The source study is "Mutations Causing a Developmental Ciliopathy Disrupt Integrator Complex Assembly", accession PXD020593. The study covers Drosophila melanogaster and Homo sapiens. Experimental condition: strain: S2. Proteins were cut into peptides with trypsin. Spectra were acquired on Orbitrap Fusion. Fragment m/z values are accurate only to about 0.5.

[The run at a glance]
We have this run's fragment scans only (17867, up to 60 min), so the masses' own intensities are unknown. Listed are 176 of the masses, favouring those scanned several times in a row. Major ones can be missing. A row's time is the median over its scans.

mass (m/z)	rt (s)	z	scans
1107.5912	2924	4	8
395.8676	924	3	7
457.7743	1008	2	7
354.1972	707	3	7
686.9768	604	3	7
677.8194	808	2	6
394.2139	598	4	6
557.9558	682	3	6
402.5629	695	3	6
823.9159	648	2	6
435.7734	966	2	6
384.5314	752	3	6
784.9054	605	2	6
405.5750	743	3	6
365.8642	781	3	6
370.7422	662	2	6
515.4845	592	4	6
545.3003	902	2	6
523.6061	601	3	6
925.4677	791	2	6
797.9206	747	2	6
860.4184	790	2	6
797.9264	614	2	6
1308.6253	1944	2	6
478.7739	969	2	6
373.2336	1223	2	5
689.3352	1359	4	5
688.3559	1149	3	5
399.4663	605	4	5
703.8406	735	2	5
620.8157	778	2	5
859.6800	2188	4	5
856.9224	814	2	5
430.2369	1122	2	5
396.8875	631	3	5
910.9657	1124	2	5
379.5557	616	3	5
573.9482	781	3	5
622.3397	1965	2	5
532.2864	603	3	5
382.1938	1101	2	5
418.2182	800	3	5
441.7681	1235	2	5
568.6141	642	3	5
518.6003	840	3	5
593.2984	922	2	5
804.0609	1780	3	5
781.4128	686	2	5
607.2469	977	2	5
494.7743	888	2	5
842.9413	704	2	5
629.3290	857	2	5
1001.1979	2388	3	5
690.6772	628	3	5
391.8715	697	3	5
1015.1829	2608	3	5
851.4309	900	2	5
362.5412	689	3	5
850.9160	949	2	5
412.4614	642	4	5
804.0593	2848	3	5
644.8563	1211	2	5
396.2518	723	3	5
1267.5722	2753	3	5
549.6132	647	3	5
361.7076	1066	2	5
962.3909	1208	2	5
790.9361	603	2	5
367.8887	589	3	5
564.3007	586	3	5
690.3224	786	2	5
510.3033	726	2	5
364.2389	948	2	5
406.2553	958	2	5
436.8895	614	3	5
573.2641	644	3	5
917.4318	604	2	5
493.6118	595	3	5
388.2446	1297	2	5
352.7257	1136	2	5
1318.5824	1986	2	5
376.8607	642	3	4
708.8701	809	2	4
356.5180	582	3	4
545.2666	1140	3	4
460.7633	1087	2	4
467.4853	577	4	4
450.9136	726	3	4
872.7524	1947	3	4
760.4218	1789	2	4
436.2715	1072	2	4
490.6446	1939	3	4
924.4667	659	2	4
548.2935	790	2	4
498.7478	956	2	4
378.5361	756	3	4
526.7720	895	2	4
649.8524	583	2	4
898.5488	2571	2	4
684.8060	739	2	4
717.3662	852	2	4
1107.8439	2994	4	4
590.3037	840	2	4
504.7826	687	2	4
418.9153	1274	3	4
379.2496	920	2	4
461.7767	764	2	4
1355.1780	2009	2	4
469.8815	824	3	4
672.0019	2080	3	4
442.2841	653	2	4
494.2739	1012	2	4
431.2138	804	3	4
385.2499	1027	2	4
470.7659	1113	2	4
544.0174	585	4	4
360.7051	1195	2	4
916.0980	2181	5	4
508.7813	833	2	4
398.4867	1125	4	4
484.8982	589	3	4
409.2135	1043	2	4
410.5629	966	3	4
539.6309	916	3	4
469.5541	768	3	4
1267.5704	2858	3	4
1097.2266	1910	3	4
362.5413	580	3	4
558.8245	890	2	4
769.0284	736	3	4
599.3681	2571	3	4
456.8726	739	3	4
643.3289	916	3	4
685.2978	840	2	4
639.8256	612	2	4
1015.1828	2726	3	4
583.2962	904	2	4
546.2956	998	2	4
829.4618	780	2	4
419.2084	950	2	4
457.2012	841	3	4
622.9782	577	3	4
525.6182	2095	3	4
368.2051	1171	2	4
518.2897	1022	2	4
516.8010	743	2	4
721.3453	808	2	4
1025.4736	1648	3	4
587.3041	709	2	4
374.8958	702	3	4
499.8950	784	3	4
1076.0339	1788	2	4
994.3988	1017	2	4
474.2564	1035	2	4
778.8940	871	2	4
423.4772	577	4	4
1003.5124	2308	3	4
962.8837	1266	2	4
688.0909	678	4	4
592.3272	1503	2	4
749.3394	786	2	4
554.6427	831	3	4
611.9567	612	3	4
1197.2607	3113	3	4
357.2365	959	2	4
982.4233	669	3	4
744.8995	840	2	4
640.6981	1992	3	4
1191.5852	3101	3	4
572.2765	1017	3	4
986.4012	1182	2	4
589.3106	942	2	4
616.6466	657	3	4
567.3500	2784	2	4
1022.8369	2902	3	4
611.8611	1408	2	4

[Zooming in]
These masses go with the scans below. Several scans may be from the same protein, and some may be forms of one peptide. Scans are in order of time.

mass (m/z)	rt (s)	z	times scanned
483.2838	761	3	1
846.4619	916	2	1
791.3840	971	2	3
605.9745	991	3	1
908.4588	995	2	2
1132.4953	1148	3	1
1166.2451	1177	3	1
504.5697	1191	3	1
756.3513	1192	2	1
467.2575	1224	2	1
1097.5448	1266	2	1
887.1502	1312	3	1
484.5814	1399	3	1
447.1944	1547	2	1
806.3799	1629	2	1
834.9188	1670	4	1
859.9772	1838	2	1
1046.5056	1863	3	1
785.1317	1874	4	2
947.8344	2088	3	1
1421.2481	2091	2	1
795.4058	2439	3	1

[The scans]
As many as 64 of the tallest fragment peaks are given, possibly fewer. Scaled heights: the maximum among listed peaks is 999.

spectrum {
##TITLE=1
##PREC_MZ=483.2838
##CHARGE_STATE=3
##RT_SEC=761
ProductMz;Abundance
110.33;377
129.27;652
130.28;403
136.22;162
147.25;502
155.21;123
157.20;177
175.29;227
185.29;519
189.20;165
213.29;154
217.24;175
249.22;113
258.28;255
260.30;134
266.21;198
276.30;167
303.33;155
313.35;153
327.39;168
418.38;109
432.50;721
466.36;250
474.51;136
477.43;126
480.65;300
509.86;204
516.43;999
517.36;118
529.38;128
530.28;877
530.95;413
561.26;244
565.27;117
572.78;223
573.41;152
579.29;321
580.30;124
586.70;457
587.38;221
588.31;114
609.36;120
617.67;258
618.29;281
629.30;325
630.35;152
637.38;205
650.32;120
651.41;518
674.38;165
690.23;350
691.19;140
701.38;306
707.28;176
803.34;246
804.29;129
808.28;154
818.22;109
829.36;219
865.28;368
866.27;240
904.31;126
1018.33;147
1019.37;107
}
Fragment annotation:
147.25  y1
276.30  y2
313.35  b2
157.20  b2(2+)
327.39  b5(2+)
432.50  b7(2+)
480.65  b8(2+)
530.28  b9(2+)
586.70  b10(2+)
651.41  b11(2+)
129.27  a1 or y1-H2O
477.43  precursor-H2O(3+)
Best candidate: RRPNEPLPVIEK
Assignment confidence: firm, 99%
Other contenders: none found
From: RE74901p (CG14220, Q8MS11)

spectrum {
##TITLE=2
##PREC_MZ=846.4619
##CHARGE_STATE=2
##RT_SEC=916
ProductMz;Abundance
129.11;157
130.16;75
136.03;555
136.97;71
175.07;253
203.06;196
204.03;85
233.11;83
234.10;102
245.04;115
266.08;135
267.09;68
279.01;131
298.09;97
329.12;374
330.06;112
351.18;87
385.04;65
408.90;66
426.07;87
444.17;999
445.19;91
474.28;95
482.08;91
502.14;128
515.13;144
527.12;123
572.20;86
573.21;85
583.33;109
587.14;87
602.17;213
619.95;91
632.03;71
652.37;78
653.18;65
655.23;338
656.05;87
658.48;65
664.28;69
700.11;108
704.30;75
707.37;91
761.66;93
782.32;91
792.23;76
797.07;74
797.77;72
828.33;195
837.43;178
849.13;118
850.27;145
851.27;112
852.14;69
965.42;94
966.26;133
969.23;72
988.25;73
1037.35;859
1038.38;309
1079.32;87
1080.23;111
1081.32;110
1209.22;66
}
Fragment annotation: none made
Best candidate: not identified

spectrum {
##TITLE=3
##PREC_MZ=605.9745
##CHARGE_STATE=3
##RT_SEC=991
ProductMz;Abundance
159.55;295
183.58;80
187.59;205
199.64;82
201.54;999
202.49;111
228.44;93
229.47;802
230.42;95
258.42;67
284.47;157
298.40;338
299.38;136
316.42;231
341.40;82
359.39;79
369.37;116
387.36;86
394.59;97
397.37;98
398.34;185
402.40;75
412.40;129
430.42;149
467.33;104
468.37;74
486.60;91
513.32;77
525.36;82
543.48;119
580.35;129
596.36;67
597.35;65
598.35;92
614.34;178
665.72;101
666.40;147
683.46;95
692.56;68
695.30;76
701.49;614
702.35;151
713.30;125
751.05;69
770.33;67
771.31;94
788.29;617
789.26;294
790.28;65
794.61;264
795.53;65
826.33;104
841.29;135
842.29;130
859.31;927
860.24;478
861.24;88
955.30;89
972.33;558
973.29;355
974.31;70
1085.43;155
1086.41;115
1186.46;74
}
Fragment annotation:
284.47  y2
398.34  y3
199.64  y3(2+)
513.32  y4
614.34  y5
788.29  y7
430.42  y8(2+)
972.33  y9
1186.46  y11
665.72  y13(2+)
751.05  y15(2+)
794.61  y16(2+)
229.47  b2
316.42  b3
596.36  y5-H2O
683.46  y6-H2O
770.33  y7-H2O
771.31  y7-NH3
692.56  y14-H2O(2+)
397.37  b4-H2O
525.36  b6-H2O
543.48  y10(2+) or b6
701.49  y6 or y14(2+)
859.31  y8 or y17(2+)
789.26  y7 iso1
973.29  y9 iso1
Best candidate: VESVAGSTLLASSTDNHK
Assignment confidence: firm, 99%
Other contenders: none found
From: GEO08380p1 (RPA3, Q9VYW3)

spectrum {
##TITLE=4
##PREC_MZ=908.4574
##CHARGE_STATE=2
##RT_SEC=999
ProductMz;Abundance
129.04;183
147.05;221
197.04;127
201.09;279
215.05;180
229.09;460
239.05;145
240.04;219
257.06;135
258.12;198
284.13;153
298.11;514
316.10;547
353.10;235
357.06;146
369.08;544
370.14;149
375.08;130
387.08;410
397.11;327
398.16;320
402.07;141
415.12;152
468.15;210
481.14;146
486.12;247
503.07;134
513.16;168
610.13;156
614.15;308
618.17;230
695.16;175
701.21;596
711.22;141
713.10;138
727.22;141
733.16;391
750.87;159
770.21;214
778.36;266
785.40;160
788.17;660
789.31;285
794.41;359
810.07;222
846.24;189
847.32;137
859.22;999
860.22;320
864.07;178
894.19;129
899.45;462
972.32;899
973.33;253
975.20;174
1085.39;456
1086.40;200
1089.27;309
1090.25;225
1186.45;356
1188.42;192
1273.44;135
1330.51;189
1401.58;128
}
Same neutral mass as scan 3, in a different charge state and at about the same time. Shared peaks include that scan's y2, y4, y5, y7, y9, y11, y15(2+) and y16(2+).
Fragment annotation:
147.05  y1
284.13  y2
513.16  y4
614.15  y5
701.21  y6
788.17  y7
859.22  y8
972.32  y9
1085.39  y10
1186.45  y11
1273.44  y12
1330.51  y13
1401.58  y14
750.87  y15(2+)
794.41  y16(2+)
229.09  b2
316.10  b3
415.12  b4
486.12  b5
129.04  y1-H2O
770.21  y7-H2O
785.40  y16-H2O(2+)
397.11  b4-H2O
468.15  b5-H2O
201.09  a2
387.08  a4
899.45  precursor-H2O(2+)
789.31  y7 iso1
860.22  y8 iso1
973.33  y9 iso1
1086.40  y10 iso1
Best candidate: VESVAGSTLLASSTDNHK
Assignment confidence: firm, 99%
Other contenders: none found
From: GEO08380p1 (RPA3, Q9VYW3)

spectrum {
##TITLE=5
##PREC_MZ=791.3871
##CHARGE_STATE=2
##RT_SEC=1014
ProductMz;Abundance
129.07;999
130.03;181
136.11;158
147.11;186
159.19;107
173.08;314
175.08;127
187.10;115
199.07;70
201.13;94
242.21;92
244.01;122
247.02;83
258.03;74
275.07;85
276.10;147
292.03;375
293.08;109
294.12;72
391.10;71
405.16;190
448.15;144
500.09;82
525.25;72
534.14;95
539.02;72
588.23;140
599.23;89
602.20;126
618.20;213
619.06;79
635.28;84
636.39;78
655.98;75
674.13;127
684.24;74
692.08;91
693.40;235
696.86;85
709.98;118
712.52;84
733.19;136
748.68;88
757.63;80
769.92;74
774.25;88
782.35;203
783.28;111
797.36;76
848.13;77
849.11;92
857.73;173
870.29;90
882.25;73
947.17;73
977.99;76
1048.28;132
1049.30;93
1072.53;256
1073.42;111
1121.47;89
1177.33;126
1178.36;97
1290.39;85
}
Fragment annotation:
147.11  y1
276.10  y2
391.10  y3
448.15  y4
733.19  y7
848.13  y8
1048.28  y10
1177.33  y11
1290.39  y12
709.98  y13(2+)
292.03  b2
405.16  b3
534.14  b4
635.28  b5
129.07  y1-H2O
258.03  y2-H2O
275.07  b2-NH3
618.20  y6 or b5-NH3
782.35  precursor-H2O(2+)
1049.30  y10 iso1
1178.36  y11 iso1
Best candidate: YKIETVDDGLGDEK
Assignment confidence: firm, 99%
Other contenders: none found
From: Modifier of mdg4 (mod(mdg4), Q86B87)

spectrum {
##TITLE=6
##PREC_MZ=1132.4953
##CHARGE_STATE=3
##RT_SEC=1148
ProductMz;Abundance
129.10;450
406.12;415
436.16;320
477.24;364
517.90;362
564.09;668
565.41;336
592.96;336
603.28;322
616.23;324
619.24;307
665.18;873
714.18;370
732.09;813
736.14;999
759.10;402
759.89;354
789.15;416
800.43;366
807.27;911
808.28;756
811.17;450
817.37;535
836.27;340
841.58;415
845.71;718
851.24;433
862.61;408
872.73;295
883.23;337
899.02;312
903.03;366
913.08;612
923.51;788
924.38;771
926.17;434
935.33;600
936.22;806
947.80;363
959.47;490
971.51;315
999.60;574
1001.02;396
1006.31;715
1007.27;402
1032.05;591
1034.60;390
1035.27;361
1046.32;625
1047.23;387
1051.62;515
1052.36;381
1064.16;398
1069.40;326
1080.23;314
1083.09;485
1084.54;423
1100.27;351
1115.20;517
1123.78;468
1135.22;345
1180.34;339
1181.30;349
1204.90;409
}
Fragment annotation:
406.12  y4
477.24  y5
564.09  y6
665.18  y7
736.14  y8
807.27  y9
935.33  y10
1006.31  y11
836.27  b7
1052.36  b9
1080.23  b20(2+)
1007.27  y11 iso1
Best candidate: QQSQNYSESSFVDTSGDQGNTEAQAATSASATK
Assignment confidence: good, 90%
Other contenders: none found
From: Modifier of mdg4 (mod(mdg4), Q86B87)

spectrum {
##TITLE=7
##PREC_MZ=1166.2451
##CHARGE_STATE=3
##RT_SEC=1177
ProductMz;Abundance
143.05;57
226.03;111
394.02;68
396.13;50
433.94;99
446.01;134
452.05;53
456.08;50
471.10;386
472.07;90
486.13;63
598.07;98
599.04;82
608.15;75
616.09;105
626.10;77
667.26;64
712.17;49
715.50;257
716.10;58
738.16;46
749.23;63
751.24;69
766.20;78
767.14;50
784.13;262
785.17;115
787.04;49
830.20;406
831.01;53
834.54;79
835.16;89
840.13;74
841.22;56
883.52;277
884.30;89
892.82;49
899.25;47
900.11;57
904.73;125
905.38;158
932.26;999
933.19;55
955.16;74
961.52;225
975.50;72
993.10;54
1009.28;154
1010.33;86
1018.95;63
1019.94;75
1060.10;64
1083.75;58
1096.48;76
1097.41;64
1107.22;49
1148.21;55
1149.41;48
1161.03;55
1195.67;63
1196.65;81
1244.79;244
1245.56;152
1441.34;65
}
Fragment annotation:
471.10  y4
712.17  y6
840.13  y7
1096.48  y9
1195.67  y10
715.50  y12(2+)
835.16  y15(2+)
883.52  y16(2+)
932.26  y17(2+)
975.50  y18(2+)
1018.95  y19(2+)
1083.75  y20(2+)
1244.79  y23(2+)
830.20  y23(3+)
905.38  y25(3+)
1441.34  y27(2+)
961.52  y27(3+)
616.09  b6
784.13  b8
1009.28  b10
766.20  b8-H2O
143.05  a2
598.07  b6-H2O or y10(2+)
472.07  y4 iso1
785.17  b8 iso1
1010.33  b10 iso1
1097.41  y9 iso1
Best candidate: GLTDNDPAPQPPQESSPPPAAPHVQQQQIPAQR
Assignment confidence: firm, 99%
Other contenders: none found
From: Modifier of mdg4 (mod(mdg4), Q86B87)

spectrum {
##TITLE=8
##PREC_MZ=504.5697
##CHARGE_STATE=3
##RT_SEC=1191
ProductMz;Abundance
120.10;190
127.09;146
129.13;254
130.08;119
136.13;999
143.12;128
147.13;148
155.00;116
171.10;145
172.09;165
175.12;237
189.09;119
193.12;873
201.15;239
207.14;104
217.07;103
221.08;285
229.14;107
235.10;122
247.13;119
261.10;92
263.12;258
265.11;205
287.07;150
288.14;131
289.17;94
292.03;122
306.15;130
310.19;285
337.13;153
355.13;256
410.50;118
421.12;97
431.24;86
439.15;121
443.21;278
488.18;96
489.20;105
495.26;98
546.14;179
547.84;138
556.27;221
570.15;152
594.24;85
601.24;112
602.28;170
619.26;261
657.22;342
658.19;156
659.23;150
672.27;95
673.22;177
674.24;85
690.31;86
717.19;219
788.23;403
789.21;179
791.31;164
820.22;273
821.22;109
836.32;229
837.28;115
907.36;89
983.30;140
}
Fragment annotation:
175.12  y1
306.15  y2
443.21  y3
556.27  y4
657.22  y5
172.09  b2
287.07  b3
155.00  b2-NH3
136.13  imm(Y)
658.19  y5 iso1
Best candidate: GNDIEYYTIHMR
Assignment confidence: firm, 99%
Other contenders: none found
From: Glorund, isoform D (glo, A0ACD4DAT6)

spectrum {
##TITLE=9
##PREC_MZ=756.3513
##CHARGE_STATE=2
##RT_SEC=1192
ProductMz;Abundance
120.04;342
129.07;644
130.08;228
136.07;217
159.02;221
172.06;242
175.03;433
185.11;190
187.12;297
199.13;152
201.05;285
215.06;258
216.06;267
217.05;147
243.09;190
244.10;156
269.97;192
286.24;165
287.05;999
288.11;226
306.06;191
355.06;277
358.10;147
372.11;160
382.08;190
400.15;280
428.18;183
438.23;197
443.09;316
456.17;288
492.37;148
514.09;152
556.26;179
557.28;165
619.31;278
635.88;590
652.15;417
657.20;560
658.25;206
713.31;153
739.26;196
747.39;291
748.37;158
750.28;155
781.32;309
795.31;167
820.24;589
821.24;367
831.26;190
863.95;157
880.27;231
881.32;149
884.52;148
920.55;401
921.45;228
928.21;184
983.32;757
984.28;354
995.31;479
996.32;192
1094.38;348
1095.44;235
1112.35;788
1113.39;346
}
Same neutral mass as scan 8, at another charge and at about the same time. Shared peaks include scan 8's b2, b3, y1, y2, y3, y4 and y5.
Fragment annotation:
175.03  y1
306.06  y2
443.09  y3
556.26  y4
657.20  y5
820.24  y6
983.32  y7
492.37  y7(2+)
1112.35  y8
172.06  b2
287.05  b3
400.15  b4
269.97  b3-NH3
382.08  b4-H2O
372.11  a4
747.39  precursor-H2O(2+)
136.07  imm(Y)
658.25  y5 iso1
821.24  y6 iso1
984.28  y7 iso1
1113.39  y8 iso1
Best candidate: GNDIEYYTIHMR
Assignment confidence: firm, 99%
Other contenders: none found
From: Glorund, isoform D (glo, A0ACD4DAT6)

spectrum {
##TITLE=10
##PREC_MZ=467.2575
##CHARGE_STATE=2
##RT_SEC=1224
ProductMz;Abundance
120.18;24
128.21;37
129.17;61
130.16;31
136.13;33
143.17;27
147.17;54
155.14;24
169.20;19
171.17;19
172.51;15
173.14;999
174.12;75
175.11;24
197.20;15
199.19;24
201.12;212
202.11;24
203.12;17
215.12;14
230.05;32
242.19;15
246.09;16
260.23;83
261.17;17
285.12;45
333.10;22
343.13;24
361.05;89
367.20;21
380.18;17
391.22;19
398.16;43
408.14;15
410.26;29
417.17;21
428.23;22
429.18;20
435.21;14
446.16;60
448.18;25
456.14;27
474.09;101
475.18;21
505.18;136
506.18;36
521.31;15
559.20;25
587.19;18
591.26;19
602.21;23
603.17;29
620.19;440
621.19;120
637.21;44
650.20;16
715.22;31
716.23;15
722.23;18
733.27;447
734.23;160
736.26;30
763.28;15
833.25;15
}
Fragment annotation:
147.17  y1
260.23  y2
448.18  y4
505.18  y5
620.19  y6
733.27  y7
367.20  y7(2+)
201.12  b2
602.21  y6-H2O
603.17  y6-NH3
173.14  a2
506.18  y5 iso1
621.19  y6 iso1
734.23  y7 iso1
Best candidate: SIIN[Deamidated]GGMLK
Assignment confidence: firm, 98%
Other contenders: none found
From: GEO08380p1 (RPA3, Q9VYW3)

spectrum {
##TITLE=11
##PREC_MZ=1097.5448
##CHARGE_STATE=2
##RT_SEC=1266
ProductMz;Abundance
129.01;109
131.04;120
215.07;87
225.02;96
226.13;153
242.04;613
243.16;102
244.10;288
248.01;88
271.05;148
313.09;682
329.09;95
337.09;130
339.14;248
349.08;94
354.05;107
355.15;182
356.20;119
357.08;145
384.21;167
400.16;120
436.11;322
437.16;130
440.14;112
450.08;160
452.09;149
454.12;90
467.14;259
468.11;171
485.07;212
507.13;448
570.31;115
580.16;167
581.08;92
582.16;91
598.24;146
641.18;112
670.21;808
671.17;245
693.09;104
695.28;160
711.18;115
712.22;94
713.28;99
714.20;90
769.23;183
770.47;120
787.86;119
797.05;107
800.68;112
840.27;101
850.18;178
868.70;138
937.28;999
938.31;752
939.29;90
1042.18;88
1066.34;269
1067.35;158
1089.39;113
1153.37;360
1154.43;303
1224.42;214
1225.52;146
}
Fragment annotation:
248.01  y2
349.08  y3
436.11  y4
507.13  y5
670.21  y6
769.23  y7
840.27  y8
937.28  y9
1066.34  y10
1153.37  y11
1224.42  y12
242.04  b2
313.09  b3
384.21  b4
485.07  b5
598.24  b6
712.22  b7
129.01  y1-H2O
225.02  b2-NH3
467.14  b5-H2O
580.16  b6-H2O
695.28  b7-NH3
570.31  a6
437.16  y4 iso1
671.17  y6 iso1
938.31  y9 iso1
1067.35  y10 iso1
1154.43  y11 iso1
1225.52  y12 iso1
Best candidate: LQAATLNEEASEPAVYASTTK
Assignment confidence: firm, 99%
Other contenders: none found
From: Modifier of mdg4 (mod(mdg4), Q86B87)

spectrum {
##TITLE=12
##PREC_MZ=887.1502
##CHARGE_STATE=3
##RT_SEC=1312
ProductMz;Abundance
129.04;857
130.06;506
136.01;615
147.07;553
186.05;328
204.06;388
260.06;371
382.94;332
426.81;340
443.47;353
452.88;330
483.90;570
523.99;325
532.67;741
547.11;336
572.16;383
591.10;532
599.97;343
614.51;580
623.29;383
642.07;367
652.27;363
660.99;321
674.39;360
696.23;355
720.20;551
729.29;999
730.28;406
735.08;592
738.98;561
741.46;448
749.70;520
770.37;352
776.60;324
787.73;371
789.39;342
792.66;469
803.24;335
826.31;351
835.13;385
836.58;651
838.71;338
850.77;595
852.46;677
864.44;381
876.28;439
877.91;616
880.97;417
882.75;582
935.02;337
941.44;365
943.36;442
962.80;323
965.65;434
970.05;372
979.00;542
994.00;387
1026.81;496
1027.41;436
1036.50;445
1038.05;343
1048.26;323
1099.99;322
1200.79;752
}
Fragment annotation:
147.07  y1
260.06  y2
591.10  y5
852.46  b8
426.81  b8(2+)
614.51  b11(2+)
735.08  b13(2+)
1099.99  b19(2+)
1200.79  b21(2+)
129.04  a1 or y1-H2O
532.67  y13(3+) or b10(2+)
792.66  b14(2+) or y21(3+)
136.01  imm(Y)
Best candidate: RKPATGQLLVYQLDDKEIESDLK
Assignment confidence: firm, 99%
Other contenders: none found
From: RE74901p (CG14220, Q8MS11)

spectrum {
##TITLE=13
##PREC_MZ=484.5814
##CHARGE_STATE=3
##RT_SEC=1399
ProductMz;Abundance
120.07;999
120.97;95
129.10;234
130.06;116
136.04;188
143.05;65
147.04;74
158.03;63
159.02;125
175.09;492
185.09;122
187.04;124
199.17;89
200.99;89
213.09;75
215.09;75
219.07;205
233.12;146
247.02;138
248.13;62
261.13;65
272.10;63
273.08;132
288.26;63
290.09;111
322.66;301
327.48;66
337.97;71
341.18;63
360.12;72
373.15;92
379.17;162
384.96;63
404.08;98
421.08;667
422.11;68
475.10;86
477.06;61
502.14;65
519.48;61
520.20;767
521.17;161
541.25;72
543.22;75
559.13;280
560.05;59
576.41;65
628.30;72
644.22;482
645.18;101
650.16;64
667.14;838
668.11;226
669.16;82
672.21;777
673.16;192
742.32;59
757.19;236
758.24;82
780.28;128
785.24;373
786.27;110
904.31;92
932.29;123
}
Fragment annotation:
175.09  y1
290.09  y2
421.08  y3
520.20  y4
667.14  y5
780.28  y6
373.15  b3
187.04  b3(2+)
559.13  b5
672.21  b6
785.24  b7
932.29  b8
158.03  y1-NH3
272.10  y2-H2O
273.08  y2-NH3
404.08  y3-NH3
650.16  y5-NH3
541.25  b5-H2O
120.07  imm(F)
422.11  y3 iso1
521.17  y4 iso1
560.05  b5 iso1
668.11  y5 iso1
673.16  b6 iso1
786.27  b7 iso1
Best candidate: TDREGILFVMDR
Assignment confidence: firm, 99%
Other contenders: none found
From: Glorund, isoform D (glo, A0ACD4DAT6)

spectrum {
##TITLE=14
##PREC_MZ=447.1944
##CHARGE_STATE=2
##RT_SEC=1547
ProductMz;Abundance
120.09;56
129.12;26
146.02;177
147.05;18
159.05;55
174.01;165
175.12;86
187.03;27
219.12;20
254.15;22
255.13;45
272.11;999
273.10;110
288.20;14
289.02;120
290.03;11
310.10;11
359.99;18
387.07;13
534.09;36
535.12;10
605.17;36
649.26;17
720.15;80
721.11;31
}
Fragment annotation:
272.11  y2
387.07  y3
534.09  y4
605.17  y5
720.15  y6
174.01  b1
289.02  b2
359.99  b3
254.15  y2-H2O
255.13  y2-NH3
146.02  a1
120.09  imm(F)
535.12  y4 iso1
721.11  y6 iso1
Best candidate: [Acetyl]-MDAFDPR
Assignment confidence: firm, 99%
Other contenders: none found
From: GEO08380p1 (RPA3, Q9VYW3)

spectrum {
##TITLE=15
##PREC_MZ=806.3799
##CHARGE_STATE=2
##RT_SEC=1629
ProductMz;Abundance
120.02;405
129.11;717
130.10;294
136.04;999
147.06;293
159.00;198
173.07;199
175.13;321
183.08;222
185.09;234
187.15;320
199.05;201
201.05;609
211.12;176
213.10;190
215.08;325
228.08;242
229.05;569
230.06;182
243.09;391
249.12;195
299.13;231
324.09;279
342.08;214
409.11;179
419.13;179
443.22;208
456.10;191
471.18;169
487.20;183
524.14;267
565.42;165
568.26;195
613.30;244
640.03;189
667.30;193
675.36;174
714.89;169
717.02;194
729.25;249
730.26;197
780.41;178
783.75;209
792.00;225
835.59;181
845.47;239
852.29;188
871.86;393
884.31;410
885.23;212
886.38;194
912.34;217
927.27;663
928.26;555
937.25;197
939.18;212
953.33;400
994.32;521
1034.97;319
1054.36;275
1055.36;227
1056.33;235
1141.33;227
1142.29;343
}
Fragment annotation:
147.06  y1
409.11  y3
524.14  y4
937.25  y8
994.32  y9
1141.33  y10
229.05  b2
342.08  b3
471.18  b4
675.36  b6
129.11  y1-H2O
211.12  b2-H2O
324.09  b3-H2O
201.05  a2
443.22  a4
120.02  imm(F)
Best candidate: EVIEFGGENIDFDK
Assignment confidence: firm, 99%
Other contenders: none found
From: GEO08380p1 (RPA3, Q9VYW3)

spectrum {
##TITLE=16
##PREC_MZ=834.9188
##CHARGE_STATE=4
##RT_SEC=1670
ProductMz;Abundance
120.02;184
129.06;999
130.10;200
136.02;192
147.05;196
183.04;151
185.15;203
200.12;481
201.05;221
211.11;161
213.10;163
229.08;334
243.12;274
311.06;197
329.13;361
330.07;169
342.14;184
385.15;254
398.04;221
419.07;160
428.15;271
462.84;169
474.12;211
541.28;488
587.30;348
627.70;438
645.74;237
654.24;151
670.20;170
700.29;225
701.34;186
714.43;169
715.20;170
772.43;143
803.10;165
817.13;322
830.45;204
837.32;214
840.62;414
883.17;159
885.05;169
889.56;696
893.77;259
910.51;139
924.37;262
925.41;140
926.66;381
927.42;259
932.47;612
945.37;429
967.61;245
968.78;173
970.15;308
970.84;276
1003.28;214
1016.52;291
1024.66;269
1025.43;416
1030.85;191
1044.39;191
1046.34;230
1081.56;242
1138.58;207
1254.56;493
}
Fragment annotation:
147.05  y1
474.12  y4
587.30  y5
700.29  y6
837.32  y7
924.37  y8
462.84  y8(2+)
772.43  y14(2+)
893.77  y16(2+)
967.61  y17(2+)
1025.43  y18(2+)
1081.56  y19(2+)
1138.58  y20(2+)
840.62  y23(3+)
889.56  y24(3+)
932.47  y25(3+)
970.15  y26(3+)
1003.28  y27(3+)
1046.34  y28(3+)
200.12  b2
329.13  b3
428.15  b4
541.28  b5
670.20  b6
129.06  y1-H2O
229.08  y2-NH3
342.14  y3-H2O
885.05  y16-H2O(2+)
183.04  b2-NH3
311.06  b3-H2O
945.37  b17-H2O(2+)
830.45  precursor-H2O(4+)
120.02  imm(F)
136.02  imm(Y)
925.41  y8 iso1
Best candidate: AKEVIEFGGENIDFDKDGYNGLSHLINNVK at M+1
Assignment confidence: firm, 98%
Other contenders: none found
From: GEO08380p1 (RPA3, Q9VYW3)

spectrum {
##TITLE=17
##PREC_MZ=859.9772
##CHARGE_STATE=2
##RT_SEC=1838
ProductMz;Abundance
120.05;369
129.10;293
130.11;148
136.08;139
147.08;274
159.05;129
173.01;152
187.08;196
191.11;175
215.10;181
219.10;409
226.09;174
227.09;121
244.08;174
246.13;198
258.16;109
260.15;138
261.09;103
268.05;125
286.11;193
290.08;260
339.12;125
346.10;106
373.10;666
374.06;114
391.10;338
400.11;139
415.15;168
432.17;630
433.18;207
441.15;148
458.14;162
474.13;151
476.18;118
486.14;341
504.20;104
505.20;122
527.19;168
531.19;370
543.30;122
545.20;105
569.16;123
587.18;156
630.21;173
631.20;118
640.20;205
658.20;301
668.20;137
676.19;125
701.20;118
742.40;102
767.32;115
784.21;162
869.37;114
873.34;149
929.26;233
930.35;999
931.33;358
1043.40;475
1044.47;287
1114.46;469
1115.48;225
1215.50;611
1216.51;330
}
Fragment annotation:
147.08  y1
246.13  y2
432.17  y3
531.19  y4
630.21  y5
873.34  y7
930.35  y8
1043.40  y9
1114.46  y10
1215.50  y11
219.10  b2
290.08  b3
391.10  b4
504.20  b5
676.19  b7
129.10  y1-H2O
415.15  y3-NH3
373.10  b4-H2O
486.14  b5-H2O
587.18  b6-H2O
658.20  b7-H2O
191.11  a2
476.18  a5
159.05  imm(W)
374.06  b4-H2O iso1
433.18  y3 iso1
931.33  y8 iso1
1044.47  y9 iso1
1115.48  y10 iso1
1216.51  y11 iso1
Best candidate: FAATITAIGNEVVWVK
Assignment confidence: firm, 99%
Other contenders: none found
From: RE74901p (CG14220, Q8MS11)

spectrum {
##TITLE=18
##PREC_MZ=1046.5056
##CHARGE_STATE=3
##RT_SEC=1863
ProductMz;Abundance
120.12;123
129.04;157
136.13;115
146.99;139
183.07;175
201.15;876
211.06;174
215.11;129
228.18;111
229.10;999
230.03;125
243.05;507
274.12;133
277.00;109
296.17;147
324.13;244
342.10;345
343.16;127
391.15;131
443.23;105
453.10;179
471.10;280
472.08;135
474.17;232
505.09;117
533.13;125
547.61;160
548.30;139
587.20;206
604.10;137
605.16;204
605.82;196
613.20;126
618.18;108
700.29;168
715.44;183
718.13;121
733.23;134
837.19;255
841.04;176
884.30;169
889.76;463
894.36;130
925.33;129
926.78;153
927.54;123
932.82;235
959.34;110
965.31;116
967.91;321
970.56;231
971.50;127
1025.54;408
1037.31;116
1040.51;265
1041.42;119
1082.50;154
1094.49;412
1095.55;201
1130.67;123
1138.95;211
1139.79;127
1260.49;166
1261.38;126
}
Against scan 15, this peptide measures about 1525.75 Da heavier. Recurring here: that scan's b2, b3, b4 and y1.
Fragment annotation:
146.99  y1
474.17  y4
587.20  y5
700.29  y6
1094.49  y10
715.44  y13(2+)
894.36  y16(2+)
967.91  y17(2+)
1025.54  y18(2+)
1138.95  y20(2+)
1260.49  y23(2+)
889.76  y24(3+)
229.10  b2
342.10  b3
471.10  b4
618.18  b5
211.06  b2-H2O
324.13  b3-H2O
453.10  b4-H2O
201.15  a2
1040.51  precursor-H2O(3+)
1095.55  y10 iso1
Best candidate: EVIEFGGENIDFDKDGYN[Deamidated]GLSHLINNVK
Assignment confidence: good, 85%
Other contenders: none found
From: GEO08380p1 (RPA3, Q9VYW3)

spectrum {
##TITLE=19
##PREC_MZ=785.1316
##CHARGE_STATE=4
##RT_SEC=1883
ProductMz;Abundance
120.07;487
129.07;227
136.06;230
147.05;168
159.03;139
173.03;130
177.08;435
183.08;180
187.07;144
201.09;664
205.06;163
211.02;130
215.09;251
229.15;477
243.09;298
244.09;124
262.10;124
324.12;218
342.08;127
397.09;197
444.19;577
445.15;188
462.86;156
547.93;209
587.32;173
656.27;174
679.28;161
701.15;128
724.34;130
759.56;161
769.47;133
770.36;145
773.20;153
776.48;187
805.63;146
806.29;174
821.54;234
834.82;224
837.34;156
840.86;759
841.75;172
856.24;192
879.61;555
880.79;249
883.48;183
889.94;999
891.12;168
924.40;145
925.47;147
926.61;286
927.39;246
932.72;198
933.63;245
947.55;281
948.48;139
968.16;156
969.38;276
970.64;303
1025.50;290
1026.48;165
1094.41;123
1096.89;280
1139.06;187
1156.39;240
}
The same neutral mass as scan 18, in a different charge state and at about the same time. Shared peaks include scan 18's b2, y1, y5, y17(2+), y18(2+), y20(2+) and y24(3+).
Fragment annotation:
147.05  y1
587.32  y5
924.40  y8
462.86  y8(2+)
547.93  y10(2+)
773.20  y14(2+)
968.16  y17(2+)
1025.50  y18(2+)
1139.06  y20(2+)
840.86  y23(3+)
889.94  y24(3+)
970.64  y26(3+)
229.15  b2
883.48  b16(2+)
129.07  y1-H2O
211.02  b2-H2O
324.12  b3-H2O
201.09  a2
342.08  b3 or y3-H2O
837.34  y7 or y15(2+)
120.07  imm(F)
136.06  imm(Y)
Best candidate: EVIEFGGENIDFDKDGYN[Deamidated]GLSHLINNVK
Assignment confidence: good, 90%
Other contenders: none found
From: GEO08380p1 (RPA3, Q9VYW3)

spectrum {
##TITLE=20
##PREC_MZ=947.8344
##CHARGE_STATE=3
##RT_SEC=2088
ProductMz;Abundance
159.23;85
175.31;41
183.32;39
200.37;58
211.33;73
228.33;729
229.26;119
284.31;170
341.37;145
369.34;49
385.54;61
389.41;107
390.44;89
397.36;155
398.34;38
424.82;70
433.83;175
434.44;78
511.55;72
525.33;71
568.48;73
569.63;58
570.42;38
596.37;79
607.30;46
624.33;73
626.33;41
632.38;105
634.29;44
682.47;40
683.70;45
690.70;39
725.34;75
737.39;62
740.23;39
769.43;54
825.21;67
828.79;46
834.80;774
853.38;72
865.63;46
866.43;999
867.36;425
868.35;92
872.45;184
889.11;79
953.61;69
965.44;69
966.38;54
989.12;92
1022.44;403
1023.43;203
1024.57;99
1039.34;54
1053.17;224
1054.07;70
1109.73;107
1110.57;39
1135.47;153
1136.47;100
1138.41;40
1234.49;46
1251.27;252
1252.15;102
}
Fragment annotation:
175.31  y1
389.41  y3
632.38  y6
769.43  y7
866.43  y8
965.44  y9
1022.44  y10
1135.47  y11
825.21  y15(2+)
889.11  y17(2+)
953.61  y18(2+)
1053.17  y21(2+)
1109.73  y22(2+)
1251.27  y25(2+)
834.80  y25(3+)
872.45  y26(3+)
228.33  b2
341.37  b3
624.33  b6
737.39  b7
865.63  b9
607.30  b6-NH3
159.23  imm(W)
867.36  y8 iso1
966.38  y9 iso1
1023.43  y10 iso1
1136.47  y11 iso1
Best candidate: INLPGELGAAEGAWVEVIGVPHGADTLR
Assignment confidence: firm, 99%
Other contenders: none found
From: GEO08380p1 (RPA3, Q9VYW3)

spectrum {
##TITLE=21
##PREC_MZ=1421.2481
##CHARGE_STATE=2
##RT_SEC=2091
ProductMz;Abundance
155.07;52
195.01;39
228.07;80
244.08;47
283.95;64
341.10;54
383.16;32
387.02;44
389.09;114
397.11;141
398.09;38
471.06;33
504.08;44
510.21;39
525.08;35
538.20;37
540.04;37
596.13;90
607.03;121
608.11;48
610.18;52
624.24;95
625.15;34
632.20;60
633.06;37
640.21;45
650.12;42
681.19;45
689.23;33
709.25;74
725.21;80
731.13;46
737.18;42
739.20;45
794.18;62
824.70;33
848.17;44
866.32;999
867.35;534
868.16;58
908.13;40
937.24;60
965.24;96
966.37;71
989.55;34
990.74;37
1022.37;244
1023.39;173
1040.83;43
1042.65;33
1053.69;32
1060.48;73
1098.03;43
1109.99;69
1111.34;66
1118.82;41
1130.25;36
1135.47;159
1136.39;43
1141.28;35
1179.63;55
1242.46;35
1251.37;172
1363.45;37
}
The same neutral mass as scan 20, at another charge and at about the same time. Shared peaks include that scan's b7, y3, y6, y8, y9, y10, y11 and y25(2+).
Fragment annotation:
389.09  y3
504.08  y4
632.20  y6
866.32  y8
965.24  y9
1022.37  y10
1135.47  y11
1363.45  y13
1251.37  y25(2+)
228.07  b2
341.10  b3
624.24  b6
737.18  b7
794.18  b8
607.03  b6-NH3
596.13  a6
709.25  a7
608.11  b6-NH3 iso1
625.15  b6 iso1
867.35  y8 iso1
966.37  y9 iso1
1023.39  y10 iso1
1136.39  y11 iso1
Best candidate: INLPGELGAAEGAWVEVIGVPHGADTLR
Assignment confidence: firm, 99%
Other contenders: none found
From: GEO08380p1 (RPA3, Q9VYW3)

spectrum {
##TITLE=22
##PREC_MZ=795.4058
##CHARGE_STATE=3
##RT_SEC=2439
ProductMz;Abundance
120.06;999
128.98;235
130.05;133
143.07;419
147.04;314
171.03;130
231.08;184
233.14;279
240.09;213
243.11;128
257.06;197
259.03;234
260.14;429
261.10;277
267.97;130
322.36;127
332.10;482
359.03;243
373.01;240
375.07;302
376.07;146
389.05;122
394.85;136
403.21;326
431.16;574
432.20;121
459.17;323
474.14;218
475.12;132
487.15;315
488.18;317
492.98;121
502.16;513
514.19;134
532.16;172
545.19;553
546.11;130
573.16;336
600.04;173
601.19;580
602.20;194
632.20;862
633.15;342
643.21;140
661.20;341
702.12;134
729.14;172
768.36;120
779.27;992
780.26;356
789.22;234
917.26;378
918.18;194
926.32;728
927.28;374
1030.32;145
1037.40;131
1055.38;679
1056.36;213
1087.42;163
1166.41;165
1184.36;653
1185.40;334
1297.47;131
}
Fragment annotation:
147.04  y1
260.14  y2
375.07  y3
488.18  y4
545.19  y5
632.20  y6
779.27  y7
926.32  y8
1055.38  y9
1184.36  y10
1297.47  y11
171.03  b2
267.97  b3
431.16  b4
502.16  b5
601.19  b6
702.12  b7
1087.42  b10
128.98  y1-H2O
1037.40  y9-H2O
1166.41  y10-H2O
768.36  y13-H2O(2+)
143.07  a2
240.09  a3
474.14  a5
120.06  imm(F)
432.20  b4 iso1
546.11  y5 iso1
602.20  b6 iso1
633.15  y6 iso1
780.26  y7 iso1
927.28  y8 iso1
1056.36  y9 iso1
1185.40  y10 iso1
Best candidate: GLPYAVTEQQIEEFFSGLDIK
Assignment confidence: firm, 99%
Other contenders: none found
From: Glorund, isoform D (glo, A0ACD4DAT6)

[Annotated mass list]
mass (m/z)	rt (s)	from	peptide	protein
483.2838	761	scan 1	RRPNEPLPVIEK	RE74901p (Q8MS11)
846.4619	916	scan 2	unknown	-
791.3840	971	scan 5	YKIETVDDGLGDEK	mod(mdg4)
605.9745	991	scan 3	VESVAGSTLLASSTDNHK	RPA3
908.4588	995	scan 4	VESVAGSTLLASSTDNHK	RPA3
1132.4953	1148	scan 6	QQSQNYSESSFVDTSGDQGNTEAQAATSASATK	mod(mdg4)
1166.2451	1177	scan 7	GLTDNDPAPQPPQESSPPPAAPHVQQQQIPAQR	mod(mdg4)
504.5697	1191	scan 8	GNDIEYYTIHMR	glo
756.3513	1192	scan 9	GNDIEYYTIHMR	glo
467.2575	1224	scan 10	SIIN[Deamidated]GGMLK	RPA3
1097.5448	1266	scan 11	LQAATLNEEASEPAVYASTTK	mod(mdg4)
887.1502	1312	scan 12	RKPATGQLLVYQLDDKEIESDLK	RE74901p (Q8MS11)
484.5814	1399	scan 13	TDREGILFVMDR	glo
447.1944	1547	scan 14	[Acetyl]-MDAFDPR	RPA3
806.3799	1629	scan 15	EVIEFGGENIDFDK	RPA3
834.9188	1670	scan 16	AKEVIEFGGENIDFDKDGYNGLSHLINNVK at M+1	RPA3
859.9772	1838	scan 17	FAATITAIGNEVVWVK	RE74901p (Q8MS11)
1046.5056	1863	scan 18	EVIEFGGENIDFDKDGYN[Deamidated]GLSHLINNVK	RPA3
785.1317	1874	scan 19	EVIEFGGENIDFDKDGYN[Deamidated]GLSHLINNVK	RPA3
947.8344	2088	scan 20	INLPGELGAAEGAWVEVIGVPHGADTLR	RPA3
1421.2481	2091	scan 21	INLPGELGAAEGAWVEVIGVPHGADTLR	RPA3
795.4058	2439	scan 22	GLPYAVTEQQIEEFFSGLDIK	glo

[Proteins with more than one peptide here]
- Scans 1, 12 and 17: 3 peptides of RE74901p (CG14220, Q8MS11). These scans cover residues 179-190, 192-214 and 288-303 of its 327 residues.
- Scans 3, 4, 10, 14, 15, 16, 18, 19, 20 and 21: 7 peptides of GEO08380p1 (RPA3, Q9VYW3). These scans cover residues 1-16, 29-46 and 49-106 of its 112 residues.
- Scans 5, 6, 7 and 11: 4 peptides of Modifier of mdg4 (mod(mdg4), Q86B87). These scans cover residues 115-147, 159-172, 379-411 and 437-457 of its 610 residues.
- Scans 8, 9, 13 and 22: 3 peptides of Glorund, isoform D (glo, A0ACD4DAT6). These scans cover residues 152-184 and 475-486 of its 586 residues.